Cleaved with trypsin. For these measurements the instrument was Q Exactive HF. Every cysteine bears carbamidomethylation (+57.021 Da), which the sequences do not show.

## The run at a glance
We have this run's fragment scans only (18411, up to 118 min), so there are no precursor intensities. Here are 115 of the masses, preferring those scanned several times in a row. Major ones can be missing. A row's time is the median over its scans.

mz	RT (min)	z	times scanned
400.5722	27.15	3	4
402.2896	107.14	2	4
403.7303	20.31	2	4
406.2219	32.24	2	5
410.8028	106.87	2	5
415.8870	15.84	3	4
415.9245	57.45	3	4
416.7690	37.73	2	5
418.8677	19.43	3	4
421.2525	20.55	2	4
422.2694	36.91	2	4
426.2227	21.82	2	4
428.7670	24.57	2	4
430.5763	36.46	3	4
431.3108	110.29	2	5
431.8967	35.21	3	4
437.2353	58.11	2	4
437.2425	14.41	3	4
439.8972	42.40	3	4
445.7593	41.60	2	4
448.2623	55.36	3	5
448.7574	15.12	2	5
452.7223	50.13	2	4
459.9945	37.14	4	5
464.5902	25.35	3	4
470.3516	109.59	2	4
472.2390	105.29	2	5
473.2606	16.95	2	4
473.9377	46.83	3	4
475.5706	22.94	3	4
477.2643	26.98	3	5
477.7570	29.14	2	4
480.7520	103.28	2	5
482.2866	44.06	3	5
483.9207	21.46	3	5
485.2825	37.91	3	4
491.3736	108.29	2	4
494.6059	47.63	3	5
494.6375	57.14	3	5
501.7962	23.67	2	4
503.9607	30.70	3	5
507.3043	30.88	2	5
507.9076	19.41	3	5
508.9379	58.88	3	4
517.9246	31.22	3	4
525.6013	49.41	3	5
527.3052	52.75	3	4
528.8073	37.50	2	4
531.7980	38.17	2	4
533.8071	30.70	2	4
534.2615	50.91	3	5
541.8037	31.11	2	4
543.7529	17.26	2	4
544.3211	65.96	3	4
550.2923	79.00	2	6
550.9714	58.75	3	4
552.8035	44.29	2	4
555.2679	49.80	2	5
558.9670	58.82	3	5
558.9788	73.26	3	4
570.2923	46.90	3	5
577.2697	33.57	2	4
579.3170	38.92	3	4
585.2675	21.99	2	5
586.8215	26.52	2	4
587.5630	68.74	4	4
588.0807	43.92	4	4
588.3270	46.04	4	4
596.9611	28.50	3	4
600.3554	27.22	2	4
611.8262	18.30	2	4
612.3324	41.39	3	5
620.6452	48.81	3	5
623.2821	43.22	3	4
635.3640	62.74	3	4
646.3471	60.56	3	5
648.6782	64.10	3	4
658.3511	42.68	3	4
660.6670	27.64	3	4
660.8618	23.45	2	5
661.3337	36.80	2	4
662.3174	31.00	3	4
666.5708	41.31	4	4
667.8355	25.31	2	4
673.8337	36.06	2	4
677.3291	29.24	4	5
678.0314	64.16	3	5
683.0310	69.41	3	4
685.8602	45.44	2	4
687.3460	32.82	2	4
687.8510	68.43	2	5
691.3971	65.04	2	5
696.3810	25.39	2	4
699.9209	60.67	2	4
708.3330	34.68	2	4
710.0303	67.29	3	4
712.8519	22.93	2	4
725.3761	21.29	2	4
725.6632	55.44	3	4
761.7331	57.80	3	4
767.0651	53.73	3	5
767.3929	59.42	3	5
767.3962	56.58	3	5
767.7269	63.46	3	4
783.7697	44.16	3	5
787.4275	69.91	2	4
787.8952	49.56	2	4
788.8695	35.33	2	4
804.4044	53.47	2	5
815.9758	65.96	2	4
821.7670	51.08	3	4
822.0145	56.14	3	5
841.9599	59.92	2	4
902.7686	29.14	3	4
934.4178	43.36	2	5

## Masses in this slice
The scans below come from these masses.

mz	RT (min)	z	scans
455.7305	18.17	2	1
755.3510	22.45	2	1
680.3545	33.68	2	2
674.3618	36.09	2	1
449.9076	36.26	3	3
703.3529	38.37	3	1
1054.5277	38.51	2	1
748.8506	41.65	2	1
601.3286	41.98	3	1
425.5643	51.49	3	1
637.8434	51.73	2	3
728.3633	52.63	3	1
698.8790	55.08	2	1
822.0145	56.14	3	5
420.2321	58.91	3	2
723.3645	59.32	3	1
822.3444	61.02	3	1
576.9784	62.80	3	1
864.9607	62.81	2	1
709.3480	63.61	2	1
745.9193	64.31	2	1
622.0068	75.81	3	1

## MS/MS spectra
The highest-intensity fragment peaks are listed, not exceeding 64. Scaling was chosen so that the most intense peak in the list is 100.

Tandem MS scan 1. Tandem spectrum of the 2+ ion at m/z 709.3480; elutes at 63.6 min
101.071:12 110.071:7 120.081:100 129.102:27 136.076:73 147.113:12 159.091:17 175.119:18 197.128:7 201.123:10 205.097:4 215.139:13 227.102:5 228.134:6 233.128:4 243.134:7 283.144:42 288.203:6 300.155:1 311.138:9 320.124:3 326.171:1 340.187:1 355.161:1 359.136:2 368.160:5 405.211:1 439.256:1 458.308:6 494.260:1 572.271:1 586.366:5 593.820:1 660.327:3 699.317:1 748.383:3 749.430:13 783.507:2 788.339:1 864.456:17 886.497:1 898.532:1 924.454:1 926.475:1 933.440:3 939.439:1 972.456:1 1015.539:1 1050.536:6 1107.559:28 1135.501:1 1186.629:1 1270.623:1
Best candidate: FYGWDYQGIIR (prob. 99%)
Peak annotations: 175.119 -> y1 +R | 288.203 -> y2 +I | 458.308 -> y4 +GI | 586.366 -> y5 +Q | 749.430 -> y6 +Y | 864.456 -> y7 +D | 1050.536 -> y8 +W | 1107.559 -> y9 +G | 1270.623 -> y10 +Y | 311.138 -> b2 +FY | 368.160 -> b3 +G | 283.144 -> a2 | 359.136 -> int(GWD) | 101.071 -> imm Q | 120.081 -> imm F | 136.076 -> imm Y | 159.091 -> imm W

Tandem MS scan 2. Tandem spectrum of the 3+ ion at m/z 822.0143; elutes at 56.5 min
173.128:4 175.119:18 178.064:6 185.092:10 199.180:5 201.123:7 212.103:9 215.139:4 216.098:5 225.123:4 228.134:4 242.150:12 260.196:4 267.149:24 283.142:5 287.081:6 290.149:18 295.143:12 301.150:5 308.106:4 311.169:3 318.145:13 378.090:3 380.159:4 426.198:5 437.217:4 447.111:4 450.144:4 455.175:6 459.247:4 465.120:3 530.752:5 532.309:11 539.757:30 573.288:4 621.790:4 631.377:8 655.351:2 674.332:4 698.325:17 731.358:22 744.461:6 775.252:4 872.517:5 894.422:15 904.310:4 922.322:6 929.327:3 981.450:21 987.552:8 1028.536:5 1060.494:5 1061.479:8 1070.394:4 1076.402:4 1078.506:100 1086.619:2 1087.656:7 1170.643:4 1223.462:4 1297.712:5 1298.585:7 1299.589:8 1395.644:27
Best candidate: FFCCGSYFPGYPSYGTNFHR (prob. 99%)
Peak annotations: 175.119 -> y1 +R | 459.247 -> y3 +FH | 573.288 -> y4 +N | 674.332 -> y5 +T | 731.358 -> y6 +G | 894.422 -> y7 +Y | 981.450 -> y8 +S | 1078.506 -> y9 +P | 539.757 -> y9^2 | 1298.585 -> y11 +GY | 1395.644 -> y12 +P | 698.325 -> y12^2 | 295.143 -> b2 +FF | 455.175 -> b3 +C | 922.322 -> b7 | 1223.462 -> b10 +FPG | 1060.494 -> y9-H2O | 1061.479 -> y9-NH3 | 530.752 -> y9-H2O^2 | 904.310 -> b7-H2O | 267.149 -> a2 | 185.092 -> int(PS) | 216.098 -> int(TN) | 308.106 -> int(FC) | 318.145 -> int(PGY) | 378.090 -> int(CCG) | 465.120 -> int(CCGS) | 1299.589 -> y11+i

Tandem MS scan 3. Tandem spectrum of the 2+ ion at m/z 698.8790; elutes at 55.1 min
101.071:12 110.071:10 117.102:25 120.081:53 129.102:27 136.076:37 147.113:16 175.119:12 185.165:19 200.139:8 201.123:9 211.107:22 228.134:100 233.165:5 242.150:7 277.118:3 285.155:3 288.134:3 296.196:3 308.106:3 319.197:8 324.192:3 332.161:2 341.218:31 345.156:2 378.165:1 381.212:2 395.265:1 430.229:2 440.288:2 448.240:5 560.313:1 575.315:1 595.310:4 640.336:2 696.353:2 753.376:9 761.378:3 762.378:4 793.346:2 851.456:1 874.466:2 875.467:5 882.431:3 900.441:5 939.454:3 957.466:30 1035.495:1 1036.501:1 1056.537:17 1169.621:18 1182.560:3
Best candidate: VQLVGFGTFSVN[Deamidated]K (prob. 95%)
Peak annotations: 147.113 -> y1 +K | 448.240 -> y4 +SVN[Deamidated] | 595.310 -> y5 +F | 696.353 -> y6 +T | 753.376 -> y7 +G | 900.441 -> y8 +F | 957.466 -> y9 +G | 1056.537 -> y10 +V | 1169.621 -> y11 +L | 228.134 -> b2 +VQ | 341.218 -> b3 +L | 440.288 -> b4 +V | 129.102 -> y1-H2O | 430.229 -> y4-H2O | 882.431 -> y8-H2O | 939.454 -> y9-H2O | 640.336 -> y12-H2O^2 | 211.107 -> b2-NH3 | 324.192 -> b3-NH3 | 200.139 -> a2 | 242.150 -> int(QL) | 101.071 -> imm Q | 120.081 -> imm F

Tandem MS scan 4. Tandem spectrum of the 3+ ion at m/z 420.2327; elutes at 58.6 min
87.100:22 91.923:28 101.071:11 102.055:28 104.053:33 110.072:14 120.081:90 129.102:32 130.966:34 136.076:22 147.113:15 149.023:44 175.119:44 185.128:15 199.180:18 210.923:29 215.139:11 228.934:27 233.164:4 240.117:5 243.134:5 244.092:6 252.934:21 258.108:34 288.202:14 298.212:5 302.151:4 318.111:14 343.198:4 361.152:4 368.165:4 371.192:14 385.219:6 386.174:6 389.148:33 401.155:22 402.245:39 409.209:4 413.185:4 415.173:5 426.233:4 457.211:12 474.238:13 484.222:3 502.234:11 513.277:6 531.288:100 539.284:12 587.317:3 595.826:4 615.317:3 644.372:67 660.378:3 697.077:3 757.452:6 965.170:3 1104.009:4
Best candidate: MGEALLLENLR (prob. 99%)
Peak annotations: 175.119 -> y1 +R | 288.202 -> y2 +L | 402.245 -> y3 +N | 531.288 -> y4 +E | 644.372 -> y5 +L | 757.452 -> y6 +L | 318.111 -> b3 +MGE | 389.148 -> b4 +A | 502.234 -> b5 +L | 615.317 -> b6 +L | 385.219 -> y3-NH3 | 513.277 -> y4-H2O | 484.222 -> b5-H2O | 361.152 -> a4 | 474.238 -> a5 | 587.317 -> a6 | 258.108 -> int(GEA) | 298.212 -> int(ALL) | 371.192 -> int(GEAL) | 102.055 -> imm E | 104.053 -> imm M

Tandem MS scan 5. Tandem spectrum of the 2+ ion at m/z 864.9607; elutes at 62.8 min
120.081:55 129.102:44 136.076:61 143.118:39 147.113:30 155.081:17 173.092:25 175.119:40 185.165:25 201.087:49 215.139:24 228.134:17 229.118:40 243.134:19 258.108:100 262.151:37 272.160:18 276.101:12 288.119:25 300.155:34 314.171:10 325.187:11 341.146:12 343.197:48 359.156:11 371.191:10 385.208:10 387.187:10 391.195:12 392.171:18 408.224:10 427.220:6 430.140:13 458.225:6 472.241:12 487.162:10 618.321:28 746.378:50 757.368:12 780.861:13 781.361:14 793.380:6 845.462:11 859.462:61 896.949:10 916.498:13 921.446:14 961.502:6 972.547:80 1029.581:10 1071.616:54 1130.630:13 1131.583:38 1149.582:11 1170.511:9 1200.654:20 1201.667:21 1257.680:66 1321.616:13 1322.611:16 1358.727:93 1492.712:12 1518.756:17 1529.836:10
Best candidate: AEGITGEVLLQNLESR (prob. 99%)
Peak annotations: 175.119 -> y1 +R | 262.151 -> y2 +S | 391.195 -> y3 +E | 618.321 -> y5 +NL | 746.378 -> y6 +Q | 859.462 -> y7 +L | 972.547 -> y8 +L | 1071.616 -> y9 +V | 1200.654 -> y10 +E | 1257.680 -> y11 +G | 1358.727 -> y12 +T | 201.087 -> b2 +AE | 258.108 -> b3 +G | 371.191 -> b4 +I | 472.241 -> b5 +T | 757.368 -> b8 +GEV | 173.092 -> a2 | 343.197 -> a4 | 215.139 -> int(IT) | 228.134 -> int(NL) | 229.118 -> int(EV) | 243.134 -> int(LE) | 272.160 -> int(GIT) | 288.119 -> int(TGE) | 300.155 -> int(EGI) | 387.187 -> int(TGEV) | 1201.667 -> y10+i

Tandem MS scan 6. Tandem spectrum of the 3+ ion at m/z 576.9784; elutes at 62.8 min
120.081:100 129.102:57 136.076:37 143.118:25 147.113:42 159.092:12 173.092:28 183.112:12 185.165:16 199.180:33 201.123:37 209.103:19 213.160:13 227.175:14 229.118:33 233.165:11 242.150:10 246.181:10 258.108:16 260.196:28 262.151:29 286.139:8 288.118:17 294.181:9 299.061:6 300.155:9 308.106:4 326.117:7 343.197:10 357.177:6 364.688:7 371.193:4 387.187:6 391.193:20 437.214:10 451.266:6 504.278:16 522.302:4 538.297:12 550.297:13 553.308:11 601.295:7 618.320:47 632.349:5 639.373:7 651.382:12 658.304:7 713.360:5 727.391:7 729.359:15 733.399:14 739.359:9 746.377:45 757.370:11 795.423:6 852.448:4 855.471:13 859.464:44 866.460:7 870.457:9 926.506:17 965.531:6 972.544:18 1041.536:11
Same neutral mass as scan 5, at another charge and at about the same time. The peaks in common include that scan's b4, b8, y2, y3, y5, y6, y7 and y8.
Best candidate: AEGITGEVLLQNLESR (prob. 99%)
Peak annotations: 262.151 -> y2 +SR | 391.193 -> y3 +E | 504.278 -> y4 +L | 618.320 -> y5 +N | 746.377 -> y6 +Q | 859.464 -> y7 +L | 972.544 -> y8 +L | 258.108 -> b3 +AEG | 371.193 -> b4 +I | 658.304 -> b7 +TGE | 757.370 -> b8 +V | 870.457 -> b9 +L | 601.295 -> y5-NH3 | 729.359 -> y6-NH3 | 364.688 -> y6-H2O^2 | 739.359 -> b8-H2O | 852.448 -> b9-H2O | 965.531 -> b10-H2O | 173.092 -> a2 | 343.197 -> a4 | 286.139 -> int(GEV) | 288.118 -> int(TGE) | 300.155 -> int(EGI) | 357.177 -> int(NLE) | 387.187 -> int(TGEV)

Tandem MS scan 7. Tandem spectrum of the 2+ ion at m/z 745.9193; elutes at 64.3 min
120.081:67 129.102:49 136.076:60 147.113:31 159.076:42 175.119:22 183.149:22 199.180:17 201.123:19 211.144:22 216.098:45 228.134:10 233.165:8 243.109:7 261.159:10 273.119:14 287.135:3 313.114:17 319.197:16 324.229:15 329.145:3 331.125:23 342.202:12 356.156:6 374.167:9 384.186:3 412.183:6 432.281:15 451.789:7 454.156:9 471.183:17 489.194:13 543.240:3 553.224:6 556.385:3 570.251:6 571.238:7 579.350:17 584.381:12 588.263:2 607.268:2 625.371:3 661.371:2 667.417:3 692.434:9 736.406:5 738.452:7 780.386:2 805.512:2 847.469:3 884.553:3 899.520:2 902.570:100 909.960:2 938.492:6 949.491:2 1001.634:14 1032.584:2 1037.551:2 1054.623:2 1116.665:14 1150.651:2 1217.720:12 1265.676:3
Best candidate: SANTDVPIIFLTAK via the M+1 peak (prob. 99%)
Peak annotations: 147.113 -> y1 +K | 319.197 -> y3 +TA | 432.281 -> y4 +L | 579.350 -> y5 +F | 692.434 -> y6 +I | 805.512 -> y7 +I | 902.570 -> y8 +P | 451.789 -> y8^2 | 1001.634 -> y9 +V | 1116.665 -> y10 +D | 1217.720 -> y11 +T | 159.076 -> b2 +SA | 273.119 -> b3 +N | 374.167 -> b4 +T | 489.194 -> b5 +D | 588.263 -> b6 +V | 129.102 -> y1-H2O | 201.123 -> y2-NH3 | 884.553 -> y8-H2O | 356.156 -> b4-H2O | 471.183 -> b5-H2O | 570.251 -> b6-H2O | 571.238 -> b6-NH3 | 780.386 -> b8-H2O | 736.406 -> precursor-H2O^2 | 183.149 -> int(PI-CO) | 211.144 -> int(PI) | 216.098 -> int(NT) | 233.165 -> int(IF-CO) | 261.159 -> int(IF) | 287.135 -> int(ANT) | 313.114 -> int(NTD-H2O) | 324.229 -> int(PII) | 331.125 -> int(NTD) | 584.381 -> int(PIIFL) | 120.081 -> imm F

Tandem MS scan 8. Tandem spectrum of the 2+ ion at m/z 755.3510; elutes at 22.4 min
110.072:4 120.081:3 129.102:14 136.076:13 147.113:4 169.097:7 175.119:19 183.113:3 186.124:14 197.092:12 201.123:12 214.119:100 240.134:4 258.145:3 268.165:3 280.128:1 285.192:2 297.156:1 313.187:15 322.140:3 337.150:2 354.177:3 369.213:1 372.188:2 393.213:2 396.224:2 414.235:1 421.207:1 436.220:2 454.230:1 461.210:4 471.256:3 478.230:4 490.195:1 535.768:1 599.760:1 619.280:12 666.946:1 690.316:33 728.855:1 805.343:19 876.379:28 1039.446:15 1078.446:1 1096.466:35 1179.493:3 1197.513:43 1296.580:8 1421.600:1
Best candidate: VNVTGYADAGTGNDR (prob. 99%)
Peak annotations: 175.119 -> y1 +R | 461.210 -> y4 +GND | 619.280 -> y6 +GT | 690.316 -> y7 +A | 805.343 -> y8 +D | 876.379 -> y9 +A | 1039.446 -> y10 +Y | 1096.466 -> y11 +G | 1197.513 -> y12 +T | 1296.580 -> y13 +V | 214.119 -> b2 +VN | 313.187 -> b3 +V | 414.235 -> b4 +T | 471.256 -> b5 +G | 337.150 -> y7-NH3^2 | 1078.446 -> y11-H2O | 1179.493 -> y12-H2O | 197.092 -> b2-NH3 | 396.224 -> b4-H2O | 454.230 -> b5-NH3 | 186.124 -> a2 | 285.192 -> a3 | 183.113 -> int(VT-H2O) | 201.123 -> int(VT) | 240.134 -> int(VTG-H2O) | 258.145 -> int(VTG) | 322.140 -> int(TGY) | 372.188 -> int(NVTG) | 421.207 -> int(VTGY) | 136.076 -> imm Y

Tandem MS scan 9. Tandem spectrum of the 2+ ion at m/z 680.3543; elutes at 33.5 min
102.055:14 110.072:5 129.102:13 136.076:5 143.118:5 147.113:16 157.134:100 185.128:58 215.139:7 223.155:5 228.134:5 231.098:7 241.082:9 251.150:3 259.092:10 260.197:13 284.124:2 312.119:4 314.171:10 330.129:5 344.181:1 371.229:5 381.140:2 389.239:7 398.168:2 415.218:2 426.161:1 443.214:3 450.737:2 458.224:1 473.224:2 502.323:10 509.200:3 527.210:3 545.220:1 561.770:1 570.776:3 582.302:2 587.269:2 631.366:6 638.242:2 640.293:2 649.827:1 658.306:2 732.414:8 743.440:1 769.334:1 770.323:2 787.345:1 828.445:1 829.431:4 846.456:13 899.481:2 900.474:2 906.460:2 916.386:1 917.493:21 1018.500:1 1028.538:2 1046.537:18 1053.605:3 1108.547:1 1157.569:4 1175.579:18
Best candidate: ALEEANTELELK (prob. 99%)
Peak annotations: 147.113 -> y1 +K | 260.197 -> y2 +L | 389.239 -> y3 +E | 502.323 -> y4 +L | 631.366 -> y5 +E | 732.414 -> y6 +T | 846.456 -> y7 +N | 917.493 -> y8 +A | 1046.537 -> y9 +E | 1175.579 -> y10 +E | 185.128 -> b2 +AL | 314.171 -> b3 +E | 443.214 -> b4 +E | 129.102 -> y1-H2O | 371.229 -> y3-H2O | 828.445 -> y7-H2O | 829.431 -> y7-NH3 | 415.218 -> y7-NH3^2 | 899.481 -> y8-H2O | 900.474 -> y8-NH3 | 450.737 -> y8-NH3^2 | 1157.569 -> y10-H2O | 157.134 -> a2 | 231.098 -> int(TE) | 241.082 -> int(EE-H2O) | 259.092 -> int(EE) | 312.119 -> int(EEA-H2O) | 330.129 -> int(EEA) | 344.181 -> int(TEL) | 458.224 -> int(NTEL) | 473.224 -> int(TELE) | 102.055 -> imm E

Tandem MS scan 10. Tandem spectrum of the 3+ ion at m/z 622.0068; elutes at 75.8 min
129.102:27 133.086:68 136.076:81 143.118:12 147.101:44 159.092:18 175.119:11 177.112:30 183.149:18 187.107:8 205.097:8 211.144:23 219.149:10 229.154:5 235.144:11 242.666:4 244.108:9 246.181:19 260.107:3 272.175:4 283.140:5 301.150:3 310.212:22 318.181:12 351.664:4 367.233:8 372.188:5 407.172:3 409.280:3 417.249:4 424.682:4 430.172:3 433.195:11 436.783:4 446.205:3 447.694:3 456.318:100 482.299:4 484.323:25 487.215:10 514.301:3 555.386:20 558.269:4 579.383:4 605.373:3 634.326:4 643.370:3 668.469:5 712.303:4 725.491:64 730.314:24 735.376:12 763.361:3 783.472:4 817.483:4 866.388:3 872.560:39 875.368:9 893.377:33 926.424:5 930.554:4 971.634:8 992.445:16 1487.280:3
Best candidate: GDKADGWYVFGIVPLVK (prob. 99%)
Peak annotations: 246.181 -> y2 +VK | 456.318 -> y4 +PL | 555.386 -> y5 +V | 668.469 -> y6 +I | 725.491 -> y7 +G | 872.560 -> y8 +F | 436.783 -> y8^2 | 971.634 -> y9 +V | 301.150 -> b3 +GDK | 372.188 -> b4 +A | 487.215 -> b5 +D | 244.108 -> b5^2 | 730.314 -> b7 +GW | 893.377 -> b8 +Y | 992.445 -> b9 +V | 129.102 -> y1-H2O | 229.154 -> y2-NH3 | 283.140 -> b3-H2O | 712.303 -> b7-H2O | 875.368 -> b8-H2O | 183.149 -> int(PL-CO) | 205.097 -> int(FG) | 211.144 -> int(PL) | 310.212 -> int(IVP) | 318.181 -> int(FGI) | 367.233 -> int(GIVP) | 407.172 -> int(GWY) | 409.280 -> int(VPLV) | 417.249 -> int(VFGI) | 430.172 -> int(ADGW) | 136.076 -> imm Y | 159.092 -> imm W

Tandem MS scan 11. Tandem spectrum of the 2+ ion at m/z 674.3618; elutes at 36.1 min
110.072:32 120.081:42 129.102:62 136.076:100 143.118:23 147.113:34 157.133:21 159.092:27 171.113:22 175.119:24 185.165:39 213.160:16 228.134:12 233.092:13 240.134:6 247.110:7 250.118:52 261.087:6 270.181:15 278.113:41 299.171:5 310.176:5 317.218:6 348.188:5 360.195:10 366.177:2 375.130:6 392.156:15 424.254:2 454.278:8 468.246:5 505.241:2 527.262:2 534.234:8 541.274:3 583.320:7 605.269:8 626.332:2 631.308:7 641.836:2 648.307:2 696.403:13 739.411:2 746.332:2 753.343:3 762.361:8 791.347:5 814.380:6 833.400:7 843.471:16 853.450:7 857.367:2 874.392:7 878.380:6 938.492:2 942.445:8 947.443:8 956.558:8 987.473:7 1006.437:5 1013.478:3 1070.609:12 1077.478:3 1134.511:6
Best candidate: NYNLFIEHVAK (prob. 90%)
Peak annotations: 147.113 -> y1 +K | 317.218 -> y3 +VA | 454.278 -> y4 +H | 583.320 -> y5 +E | 696.403 -> y6 +I | 843.471 -> y7 +F | 956.558 -> y8 +L | 278.113 -> b2 +NY | 392.156 -> b3 +N | 505.241 -> b4 +L | 129.102 -> y1-H2O | 261.087 -> b2-NH3 | 375.130 -> b3-NH3 | 1013.478 -> b8-H2O | 250.118 -> a2 | 143.118 -> int(VA-CO) | 171.113 -> int(VA) | 228.134 -> int(NL) | 366.177 -> int(EHV) | 527.262 -> int(FIEH) | 110.072 -> imm H | 120.081 -> imm F | 136.076 -> imm Y

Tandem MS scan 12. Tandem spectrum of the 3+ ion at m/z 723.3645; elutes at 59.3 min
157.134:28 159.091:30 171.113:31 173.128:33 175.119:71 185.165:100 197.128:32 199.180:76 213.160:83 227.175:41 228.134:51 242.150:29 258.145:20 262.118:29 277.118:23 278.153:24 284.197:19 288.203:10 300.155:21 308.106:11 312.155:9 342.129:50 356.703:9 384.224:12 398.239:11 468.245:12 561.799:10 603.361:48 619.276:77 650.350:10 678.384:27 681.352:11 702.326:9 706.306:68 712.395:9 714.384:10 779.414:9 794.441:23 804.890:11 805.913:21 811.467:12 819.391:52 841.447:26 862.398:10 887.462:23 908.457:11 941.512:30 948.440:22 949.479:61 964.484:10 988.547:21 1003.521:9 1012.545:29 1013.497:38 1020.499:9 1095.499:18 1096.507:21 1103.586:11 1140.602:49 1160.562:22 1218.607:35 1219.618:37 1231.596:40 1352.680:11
Best candidate: VKENIQVFNFELSPEDMK via the M+1 peak (prob. 90%)
Peak annotations: 278.153 -> y2 +MK | 619.276 -> y5 +PED | 706.306 -> y6 +S | 819.391 -> y7 +L | 948.440 -> y8 +E | 1095.499 -> y9 +F | 712.395 -> b6 | 356.703 -> b6^2 | 811.467 -> b7 +V | 794.441 -> b7-NH3 | 941.512 -> b8-NH3 | 1096.507 -> y9+i

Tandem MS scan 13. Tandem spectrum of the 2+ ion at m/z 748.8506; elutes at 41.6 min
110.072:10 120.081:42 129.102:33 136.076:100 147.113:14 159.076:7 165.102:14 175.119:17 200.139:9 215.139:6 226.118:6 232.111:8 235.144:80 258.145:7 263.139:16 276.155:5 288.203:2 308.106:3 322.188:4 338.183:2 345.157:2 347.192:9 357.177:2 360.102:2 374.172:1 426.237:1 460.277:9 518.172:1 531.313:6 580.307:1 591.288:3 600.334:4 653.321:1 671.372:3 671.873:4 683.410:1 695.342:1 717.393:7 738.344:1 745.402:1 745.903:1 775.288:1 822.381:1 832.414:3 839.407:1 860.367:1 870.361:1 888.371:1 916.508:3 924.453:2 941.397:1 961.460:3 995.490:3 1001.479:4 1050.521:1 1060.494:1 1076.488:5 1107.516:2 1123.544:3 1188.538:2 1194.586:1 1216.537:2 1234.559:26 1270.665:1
Best candidate: YVGTDEDWALAEK (prob. 99%)
Peak annotations: 147.113 -> y1 +K | 276.155 -> y2 +E | 347.192 -> y3 +A | 460.277 -> y4 +L | 531.313 -> y5 +A | 717.393 -> y6 +W | 832.414 -> y7 +D | 961.460 -> y8 +E | 1076.488 -> y9 +D | 1234.559 -> y11 +GT | 263.139 -> b2 +YV | 129.102 -> y1-H2O | 258.145 -> y2-H2O | 1216.537 -> y11-H2O | 235.144 -> a2 | 159.076 -> int(GT) | 360.102 -> int(DED) | 136.076 -> imm Y

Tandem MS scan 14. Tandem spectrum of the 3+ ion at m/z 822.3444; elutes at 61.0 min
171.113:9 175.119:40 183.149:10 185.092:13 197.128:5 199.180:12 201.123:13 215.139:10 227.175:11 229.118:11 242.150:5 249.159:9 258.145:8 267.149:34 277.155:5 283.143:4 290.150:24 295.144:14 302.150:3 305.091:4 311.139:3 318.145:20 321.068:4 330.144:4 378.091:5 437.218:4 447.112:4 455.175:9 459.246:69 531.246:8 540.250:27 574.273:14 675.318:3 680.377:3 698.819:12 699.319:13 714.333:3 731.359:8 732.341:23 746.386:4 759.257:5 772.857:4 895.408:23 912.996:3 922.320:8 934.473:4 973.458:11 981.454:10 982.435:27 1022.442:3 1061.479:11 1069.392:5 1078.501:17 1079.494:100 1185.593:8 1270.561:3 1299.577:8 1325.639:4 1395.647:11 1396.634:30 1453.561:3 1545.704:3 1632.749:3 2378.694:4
Compared with scan 2, this peptide measures about 0.99 Da heavier. Shared peaks include that scan's b2, b3, b7, y1 and y3. Shifted by that mass: scan 2's y4 to 574.273, y5 to 675.318, y6 to 732.341, y7 to 895.408, y8 to 982.435.
Best candidate: FFCCGSYFPGYPSYGTN[Deamidated]FHR (prob. 99%)
Peak annotations: 175.119 -> y1 +R | 459.246 -> y3 +FH | 574.273 -> y4 +N[Deamidated] | 675.318 -> y5 +T | 732.341 -> y6 +G | 895.408 -> y7 +Y | 982.435 -> y8 +S | 1079.494 -> y9 +P | 540.250 -> y9^2 | 1299.577 -> y11 +GY | 1396.634 -> y12 +P | 698.819 -> y12^2 | 295.144 -> b2 +FF | 455.175 -> b3 +C | 759.257 -> b6 +CGS | 922.320 -> b7 +Y | 1069.392 -> b8 +F | 714.333 -> y6-H2O | 1061.479 -> y9-H2O | 531.246 -> y9-H2O^2 | 267.149 -> a2 | 185.092 -> int(PS) | 283.143 -> int(YF-CO) | 302.150 -> int(FPG) | 305.091 -> int(CGS) | 311.139 -> int(YF) | 318.145 -> int(PGY) | 321.068 -> int(CC) | 378.091 -> int(CCG) | 699.319 -> y12^2+i

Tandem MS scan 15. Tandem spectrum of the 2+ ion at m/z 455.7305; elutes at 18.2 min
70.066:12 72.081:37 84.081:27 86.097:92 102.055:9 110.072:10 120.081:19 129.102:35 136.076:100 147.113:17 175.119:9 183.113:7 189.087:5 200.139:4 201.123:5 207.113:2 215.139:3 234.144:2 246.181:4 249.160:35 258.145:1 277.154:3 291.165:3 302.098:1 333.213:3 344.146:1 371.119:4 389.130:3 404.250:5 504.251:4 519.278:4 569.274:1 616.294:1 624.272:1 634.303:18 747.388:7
Best candidate: YLDDASVK (prob. 99%)
Peak annotations: 147.113 -> y1 +K | 246.181 -> y2 +V | 333.213 -> y3 +S | 404.250 -> y4 +A | 519.278 -> y5 +D | 634.303 -> y6 +D | 747.388 -> y7 +L | 277.154 -> b2 +YL | 129.102 -> y1-H2O | 616.294 -> y6-H2O | 249.160 -> a2 | 258.145 -> int(ASV) | 302.098 -> int(DDA) | 344.146 -> int(LDD) | 389.130 -> int(DDAS) | 72.081 -> imm V | 84.081 -> imm K-NH3 | 86.097 -> imm L/I | 136.076 -> imm Y

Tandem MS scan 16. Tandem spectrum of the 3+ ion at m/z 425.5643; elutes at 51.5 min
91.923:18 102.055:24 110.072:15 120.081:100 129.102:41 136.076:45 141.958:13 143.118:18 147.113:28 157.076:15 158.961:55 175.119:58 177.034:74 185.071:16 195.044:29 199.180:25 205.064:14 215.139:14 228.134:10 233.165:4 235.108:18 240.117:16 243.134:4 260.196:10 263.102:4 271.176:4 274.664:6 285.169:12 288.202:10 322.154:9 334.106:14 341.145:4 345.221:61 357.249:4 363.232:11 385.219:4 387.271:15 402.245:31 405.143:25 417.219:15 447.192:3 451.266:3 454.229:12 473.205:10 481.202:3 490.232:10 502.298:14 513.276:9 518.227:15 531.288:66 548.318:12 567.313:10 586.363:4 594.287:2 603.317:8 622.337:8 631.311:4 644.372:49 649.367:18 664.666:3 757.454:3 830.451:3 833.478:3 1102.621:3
Compared with scan 4, this peptide measures about 15.99 Da heavier. Shared peaks include scan 4's y1, y2, y3, y4, y5 and y6. Moved by the same mass: that scan's b3 to 334.106, b4 to 405.143, b5 to 518.227, b6 to 631.311.
Best candidate: M[Oxidation]GEALLLENLR (prob. 99%)
Peak annotations: 175.119 -> y1 +R | 288.202 -> y2 +L | 402.245 -> y3 +N | 531.288 -> y4 +E | 644.372 -> y5 +L | 757.454 -> y6 +L | 205.064 -> b2 +M[Oxidation]G | 334.106 -> b3 +E | 405.143 -> b4 +A | 518.227 -> b5 +L | 631.311 -> b6 +L | 271.176 -> y2-NH3 | 385.219 -> y3-NH3 | 513.276 -> y4-H2O | 341.145 -> b4-CH4SO | 454.229 -> b5-CH4SO | 567.313 -> b6-CH4SO | 490.232 -> a5 | 603.317 -> a6 | 102.055 -> imm E

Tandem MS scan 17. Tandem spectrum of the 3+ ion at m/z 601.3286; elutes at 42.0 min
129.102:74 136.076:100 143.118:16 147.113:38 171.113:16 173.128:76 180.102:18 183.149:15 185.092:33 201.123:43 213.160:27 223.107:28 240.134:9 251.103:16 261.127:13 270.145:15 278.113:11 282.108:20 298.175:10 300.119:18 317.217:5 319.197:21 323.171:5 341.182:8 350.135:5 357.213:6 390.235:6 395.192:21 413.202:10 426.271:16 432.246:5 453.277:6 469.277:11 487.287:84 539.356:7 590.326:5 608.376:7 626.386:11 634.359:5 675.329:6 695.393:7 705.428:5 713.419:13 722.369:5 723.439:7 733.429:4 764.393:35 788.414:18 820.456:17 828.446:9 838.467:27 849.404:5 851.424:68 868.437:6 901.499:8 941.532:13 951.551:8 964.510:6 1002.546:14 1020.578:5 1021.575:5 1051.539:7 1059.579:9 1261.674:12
Best candidate: DPSLKPLSISYNPATAK (prob. 99%)
Peak annotations: 147.113 -> y1 +K | 319.197 -> y3 +TA | 390.235 -> y4 +A | 487.287 -> y5 +P | 764.393 -> y7 +YN | 851.424 -> y8 +S | 964.510 -> y9 +I | 1051.539 -> y10 +S | 1261.674 -> y12 +PL | 695.393 -> y13^2 +K | 300.119 -> b3 +DPS | 413.202 -> b4 +L | 838.467 -> b8 | 951.551 -> b9 +I | 129.102 -> y1-H2O | 201.123 -> y2-NH3 | 469.277 -> y5-H2O | 282.108 -> b3-H2O | 395.192 -> b4-H2O | 733.429 -> b7-H2O | 820.456 -> b8-H2O | 1020.578 -> b10-H2O | 185.092 -> a2 | 223.107 -> int(SY-CO) | 251.103 -> int(SY) | 270.145 -> int(PAT) | 278.113 -> int(YN) | 298.175 -> int(PSL) | 341.182 -> int(PATA) | 426.271 -> int(PSLK) | 136.076 -> imm Y | 1021.575 -> b10-H2O+i

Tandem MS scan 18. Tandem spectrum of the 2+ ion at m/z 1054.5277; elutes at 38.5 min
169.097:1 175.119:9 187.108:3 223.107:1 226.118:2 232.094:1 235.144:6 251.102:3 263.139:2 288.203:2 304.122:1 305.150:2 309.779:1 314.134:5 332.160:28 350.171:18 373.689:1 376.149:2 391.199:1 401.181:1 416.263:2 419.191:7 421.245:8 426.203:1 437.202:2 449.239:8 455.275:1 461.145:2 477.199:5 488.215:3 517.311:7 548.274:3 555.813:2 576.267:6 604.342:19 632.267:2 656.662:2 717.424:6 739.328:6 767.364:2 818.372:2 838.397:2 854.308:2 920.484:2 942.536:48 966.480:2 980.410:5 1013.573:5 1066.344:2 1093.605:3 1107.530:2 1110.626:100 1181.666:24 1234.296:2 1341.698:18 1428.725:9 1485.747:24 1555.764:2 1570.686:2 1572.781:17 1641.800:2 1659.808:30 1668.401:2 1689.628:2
Best candidate: VSYVSSGSCAPAPQLSTQIR (prob. 99%)
Peak annotations: 175.119 -> y1 +R | 288.203 -> y2 +I | 416.263 -> y3 +Q | 517.311 -> y4 +T | 604.342 -> y5 +S | 717.424 -> y6 +L | 942.536 -> y8 +PQ | 1013.573 -> y9 +A | 1110.626 -> y10 +P | 555.813 -> y10^2 | 1181.666 -> y11 +A | 1341.698 -> y12 +C | 1428.725 -> y13 +S | 1485.747 -> y14 +G | 1572.781 -> y15 +S | 1659.808 -> y16 +S | 187.108 -> b2 +VS | 350.171 -> b3 +Y | 449.239 -> b4 +V | 767.364 -> b8 | 1093.605 -> y10-NH3 | 1555.764 -> y15-NH3 | 1641.800 -> y16-H2O | 169.097 -> b2-H2O | 332.160 -> b3-H2O | 980.410 -> b10-H2O | 421.245 -> a4 | 223.107 -> int(SY-CO) | 226.118 -> int(PQ) | 232.094 -> int(SSG) | 235.144 -> int(YV-CO) | 251.102 -> int(SY) | 263.139 -> int(YV) | 437.202 -> int(SYVS)

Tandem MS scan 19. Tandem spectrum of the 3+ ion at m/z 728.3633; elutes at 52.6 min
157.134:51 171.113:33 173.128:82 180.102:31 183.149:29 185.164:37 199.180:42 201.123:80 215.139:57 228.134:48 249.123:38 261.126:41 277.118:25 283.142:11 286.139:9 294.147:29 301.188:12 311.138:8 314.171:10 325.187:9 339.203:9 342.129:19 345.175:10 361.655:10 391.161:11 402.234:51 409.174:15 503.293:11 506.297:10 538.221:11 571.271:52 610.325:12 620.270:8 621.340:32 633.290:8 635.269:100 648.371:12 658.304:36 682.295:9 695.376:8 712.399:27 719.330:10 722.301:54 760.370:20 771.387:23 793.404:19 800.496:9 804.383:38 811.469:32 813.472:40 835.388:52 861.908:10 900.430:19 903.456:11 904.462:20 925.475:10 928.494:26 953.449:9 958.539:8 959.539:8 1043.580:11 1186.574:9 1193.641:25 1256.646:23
Best candidate: VKENIQVFNFELSPEDM[Oxidation]K (prob. 99%)
Peak annotations: 294.147 -> y2 +M[Oxidation]K | 409.174 -> y3 +D | 538.221 -> y4 +E | 635.269 -> y5 +P | 722.301 -> y6 +S | 361.655 -> y6^2 | 835.388 -> y7 +L | 712.399 -> b6 | 811.469 -> b7 +V | 958.539 -> b8 +F | 610.325 -> b10^2 +NF | 277.118 -> y2-NH3 | 345.175 -> y3-CH4SO | 391.161 -> y3-H2O | 571.271 -> y5-CH4SO | 658.304 -> y6-CH4SO | 771.387 -> y7-CH4SO | 900.430 -> y8-CH4SO | 339.203 -> b3-H2O | 695.376 -> b6-NH3 | 342.129 -> int(PED) | 959.539 -> b8+i

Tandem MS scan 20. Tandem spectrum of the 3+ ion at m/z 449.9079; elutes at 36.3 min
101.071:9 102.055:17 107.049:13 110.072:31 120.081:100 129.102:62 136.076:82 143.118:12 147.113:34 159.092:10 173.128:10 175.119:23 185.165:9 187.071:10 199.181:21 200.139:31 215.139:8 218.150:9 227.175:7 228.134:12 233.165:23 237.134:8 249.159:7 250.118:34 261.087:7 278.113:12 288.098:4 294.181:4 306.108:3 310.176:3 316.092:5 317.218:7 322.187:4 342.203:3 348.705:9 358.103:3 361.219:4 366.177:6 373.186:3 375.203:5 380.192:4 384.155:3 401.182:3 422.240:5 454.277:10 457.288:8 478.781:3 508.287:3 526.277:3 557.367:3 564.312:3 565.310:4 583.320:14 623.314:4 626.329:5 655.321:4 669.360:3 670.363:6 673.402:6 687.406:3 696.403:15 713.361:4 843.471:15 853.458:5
Same neutral mass as scan 11, in a different charge state and at about the same time. The peaks in common include that scan's b2, y1, y3, y4, y5, y6 and y7.
Best candidate: NYNLFIEHVAK (prob. 99%)
Peak annotations: 147.113 -> y1 +K | 218.150 -> y2 +A | 317.218 -> y3 +V | 454.277 -> y4 +H | 583.320 -> y5 +E | 696.403 -> y6 +I | 348.705 -> y6^2 | 843.471 -> y7 +F | 422.240 -> y7^2 | 478.781 -> y8^2 +L | 278.113 -> b2 +NY | 129.102 -> y1-H2O | 200.139 -> y2-H2O | 565.310 -> y5-H2O | 261.087 -> b2-NH3 | 250.118 -> a2 | 228.134 -> int(NL) | 237.134 -> int(HV) | 366.177 -> int(EHV) | 375.203 -> int(NLF) | 380.192 -> int(IEH) | 102.055 -> imm E | 110.072 -> imm H | 120.081 -> imm F | 136.076 -> imm Y

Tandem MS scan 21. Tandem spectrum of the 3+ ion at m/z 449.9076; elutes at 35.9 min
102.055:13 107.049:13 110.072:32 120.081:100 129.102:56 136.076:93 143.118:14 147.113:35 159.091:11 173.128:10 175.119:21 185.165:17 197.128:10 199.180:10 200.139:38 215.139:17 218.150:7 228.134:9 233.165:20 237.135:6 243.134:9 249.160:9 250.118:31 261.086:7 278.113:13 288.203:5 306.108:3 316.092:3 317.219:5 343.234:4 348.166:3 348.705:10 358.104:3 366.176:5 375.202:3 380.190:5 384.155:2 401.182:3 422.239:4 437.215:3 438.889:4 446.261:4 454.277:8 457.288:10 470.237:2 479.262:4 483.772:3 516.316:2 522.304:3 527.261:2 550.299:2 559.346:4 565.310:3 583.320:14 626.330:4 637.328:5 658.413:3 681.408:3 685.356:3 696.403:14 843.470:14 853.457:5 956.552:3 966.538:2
The same precursor as scan 20 and at about the same time. Recurring here: scan 20's y2, y3, y4, y5, y6, y6^2, y7 and y7^2.
Best candidate: NYNLFIEHVAK (prob. 99%)
Peak annotations: 147.113 -> y1 +K | 218.150 -> y2 +A | 317.219 -> y3 +V | 454.277 -> y4 +H | 583.320 -> y5 +E | 696.403 -> y6 +I | 348.705 -> y6^2 | 843.470 -> y7 +F | 422.239 -> y7^2 | 956.552 -> y8 +L | 278.113 -> b2 +NY | 129.102 -> y1-H2O | 200.139 -> y2-H2O | 565.310 -> y5-H2O | 261.086 -> b2-NH3 | 250.118 -> a2 | 215.139 -> int(IE-CO) | 228.134 -> int(NL) | 237.135 -> int(HV) | 243.134 -> int(IE) | 348.166 -> int(EHV-H2O) | 366.176 -> int(EHV) | 375.202 -> int(NLF) | 380.190 -> int(IEH) | 437.215 -> int(EHVA) | 479.262 -> int(IEHV) | 527.261 -> int(FIEH) | 102.055 -> imm E | 110.072 -> imm H | 120.081 -> imm F | 136.076 -> imm Y

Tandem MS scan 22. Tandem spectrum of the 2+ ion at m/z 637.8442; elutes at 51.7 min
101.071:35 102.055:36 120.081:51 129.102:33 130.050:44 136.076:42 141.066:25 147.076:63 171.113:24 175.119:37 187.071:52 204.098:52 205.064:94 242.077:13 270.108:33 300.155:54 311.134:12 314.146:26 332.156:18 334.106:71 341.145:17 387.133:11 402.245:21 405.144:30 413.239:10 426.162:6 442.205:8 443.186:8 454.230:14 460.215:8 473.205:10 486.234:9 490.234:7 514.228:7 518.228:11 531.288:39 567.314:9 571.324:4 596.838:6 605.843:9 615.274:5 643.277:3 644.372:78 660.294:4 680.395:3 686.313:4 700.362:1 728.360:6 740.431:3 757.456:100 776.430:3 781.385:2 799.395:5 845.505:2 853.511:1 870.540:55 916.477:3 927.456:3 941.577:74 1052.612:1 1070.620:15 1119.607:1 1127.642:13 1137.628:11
Same neutral mass as scan 16, at another charge and at about the same time. Recurring here: scan 16's b3, b4, b5, y1, y3, y4, y5 and y6.
Best candidate: M[Oxidation]GEALLLENLR (prob. 99%)
Peak annotations: 175.119 -> y1 +R | 402.245 -> y3 +NL | 531.288 -> y4 +E | 644.372 -> y5 +L | 757.456 -> y6 +L | 870.540 -> y7 +L | 941.577 -> y8 +A | 1070.620 -> y9 +E | 1127.642 -> y10 +G | 205.064 -> b2 +M[Oxidation]G | 334.106 -> b3 +E | 405.144 -> b4 +A | 518.228 -> b5 +L | 740.431 -> y6-NH3 | 853.511 -> y7-NH3 | 1052.612 -> y9-H2O | 141.066 -> b2-CH4SO | 270.108 -> b3-CH4SO | 341.145 -> b4-CH4SO | 387.133 -> b4-H2O | 454.230 -> b5-CH4SO | 567.314 -> b6-CH4SO | 680.395 -> b7-CH4SO | 490.234 -> a5 | 605.843 -> precursor-CH4SO^2 | 187.071 -> int(GE) | 102.055 -> imm E

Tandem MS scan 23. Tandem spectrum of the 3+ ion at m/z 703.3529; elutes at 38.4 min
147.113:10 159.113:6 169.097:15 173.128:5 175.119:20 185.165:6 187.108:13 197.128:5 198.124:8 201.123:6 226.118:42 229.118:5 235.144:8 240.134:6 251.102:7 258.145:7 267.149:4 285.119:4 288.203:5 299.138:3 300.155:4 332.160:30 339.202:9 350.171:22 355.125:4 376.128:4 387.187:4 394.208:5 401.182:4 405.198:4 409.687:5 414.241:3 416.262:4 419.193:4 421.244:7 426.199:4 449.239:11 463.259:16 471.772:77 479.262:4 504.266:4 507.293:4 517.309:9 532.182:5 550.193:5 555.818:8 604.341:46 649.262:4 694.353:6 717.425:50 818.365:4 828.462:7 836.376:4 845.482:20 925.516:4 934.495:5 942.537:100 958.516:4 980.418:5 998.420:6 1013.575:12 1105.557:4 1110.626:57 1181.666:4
The same neutral mass as scan 18, at another charge and at about the same time. Shared peaks include that scan's y4, y5, y6, y8, y9, y10, y10^2 and y11.
Best candidate: VSYVSSGSCAPAPQLSTQIR (prob. 99%)
Peak annotations: 175.119 -> y1 +R | 288.203 -> y2 +I | 416.262 -> y3 +Q | 517.309 -> y4 +T | 604.341 -> y5 +S | 717.425 -> y6 +L | 845.482 -> y7 +Q | 942.537 -> y8 +P | 471.772 -> y8^2 | 1013.575 -> y9 +A | 507.293 -> y9^2 | 1110.626 -> y10 +P | 555.818 -> y10^2 | 1181.666 -> y11 +A | 187.108 -> b2 +VS | 350.171 -> b3 +Y | 449.239 -> b4 +V | 998.420 -> b10 | 828.462 -> y7-NH3 | 414.241 -> y7-H2O^2 | 925.516 -> y8-NH3 | 463.259 -> y8-NH3^2 | 169.097 -> b2-H2O | 332.160 -> b3-H2O | 980.418 -> b10-H2O | 159.113 -> a2 | 421.244 -> a4 | 173.128 -> int(LS-CO) | 198.124 -> int(PQ-CO) | 201.123 -> int(LS) | 226.118 -> int(PQ) | 240.134 -> int(APA) | 251.102 -> int(SY) | 339.202 -> int(PQL) | 376.128 -> int(GSCA) | 394.208 -> int(PAPQ)

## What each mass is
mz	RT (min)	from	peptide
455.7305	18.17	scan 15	YLDDASVK
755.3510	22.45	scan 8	VNVTGYADAGTGNDR
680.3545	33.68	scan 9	ALEEANTELELK
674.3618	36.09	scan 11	NYNLFIEHVAK
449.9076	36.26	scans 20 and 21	NYNLFIEHVAK
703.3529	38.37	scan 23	VSYVSSGSCAPAPQLSTQIR
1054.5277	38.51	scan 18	VSYVSSGSCAPAPQLSTQIR
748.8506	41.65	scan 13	YVGTDEDWALAEK
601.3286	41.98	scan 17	DPSLKPLSISYNPATAK
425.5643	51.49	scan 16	M[Oxidation]GEALLLENLR
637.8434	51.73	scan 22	M[Oxidation]GEALLLENLR
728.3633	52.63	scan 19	VKENIQVFNFELSPEDM[Oxidation]K
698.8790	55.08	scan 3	VQLVGFGTFSVN[Deamidated]K
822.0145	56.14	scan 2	FFCCGSYFPGYPSYGTNFHR
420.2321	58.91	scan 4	MGEALLLENLR
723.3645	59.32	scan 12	VKENIQVFNFELSPEDMK via the M+1 peak
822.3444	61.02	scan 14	FFCCGSYFPGYPSYGTN[Deamidated]FHR
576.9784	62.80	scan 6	AEGITGEVLLQNLESR
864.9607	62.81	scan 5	AEGITGEVLLQNLESR
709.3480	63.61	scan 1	FYGWDYQGIIR
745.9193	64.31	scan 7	SANTDVPIIFLTAK via the M+1 peak
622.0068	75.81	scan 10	GDKADGWYVFGIVPLVK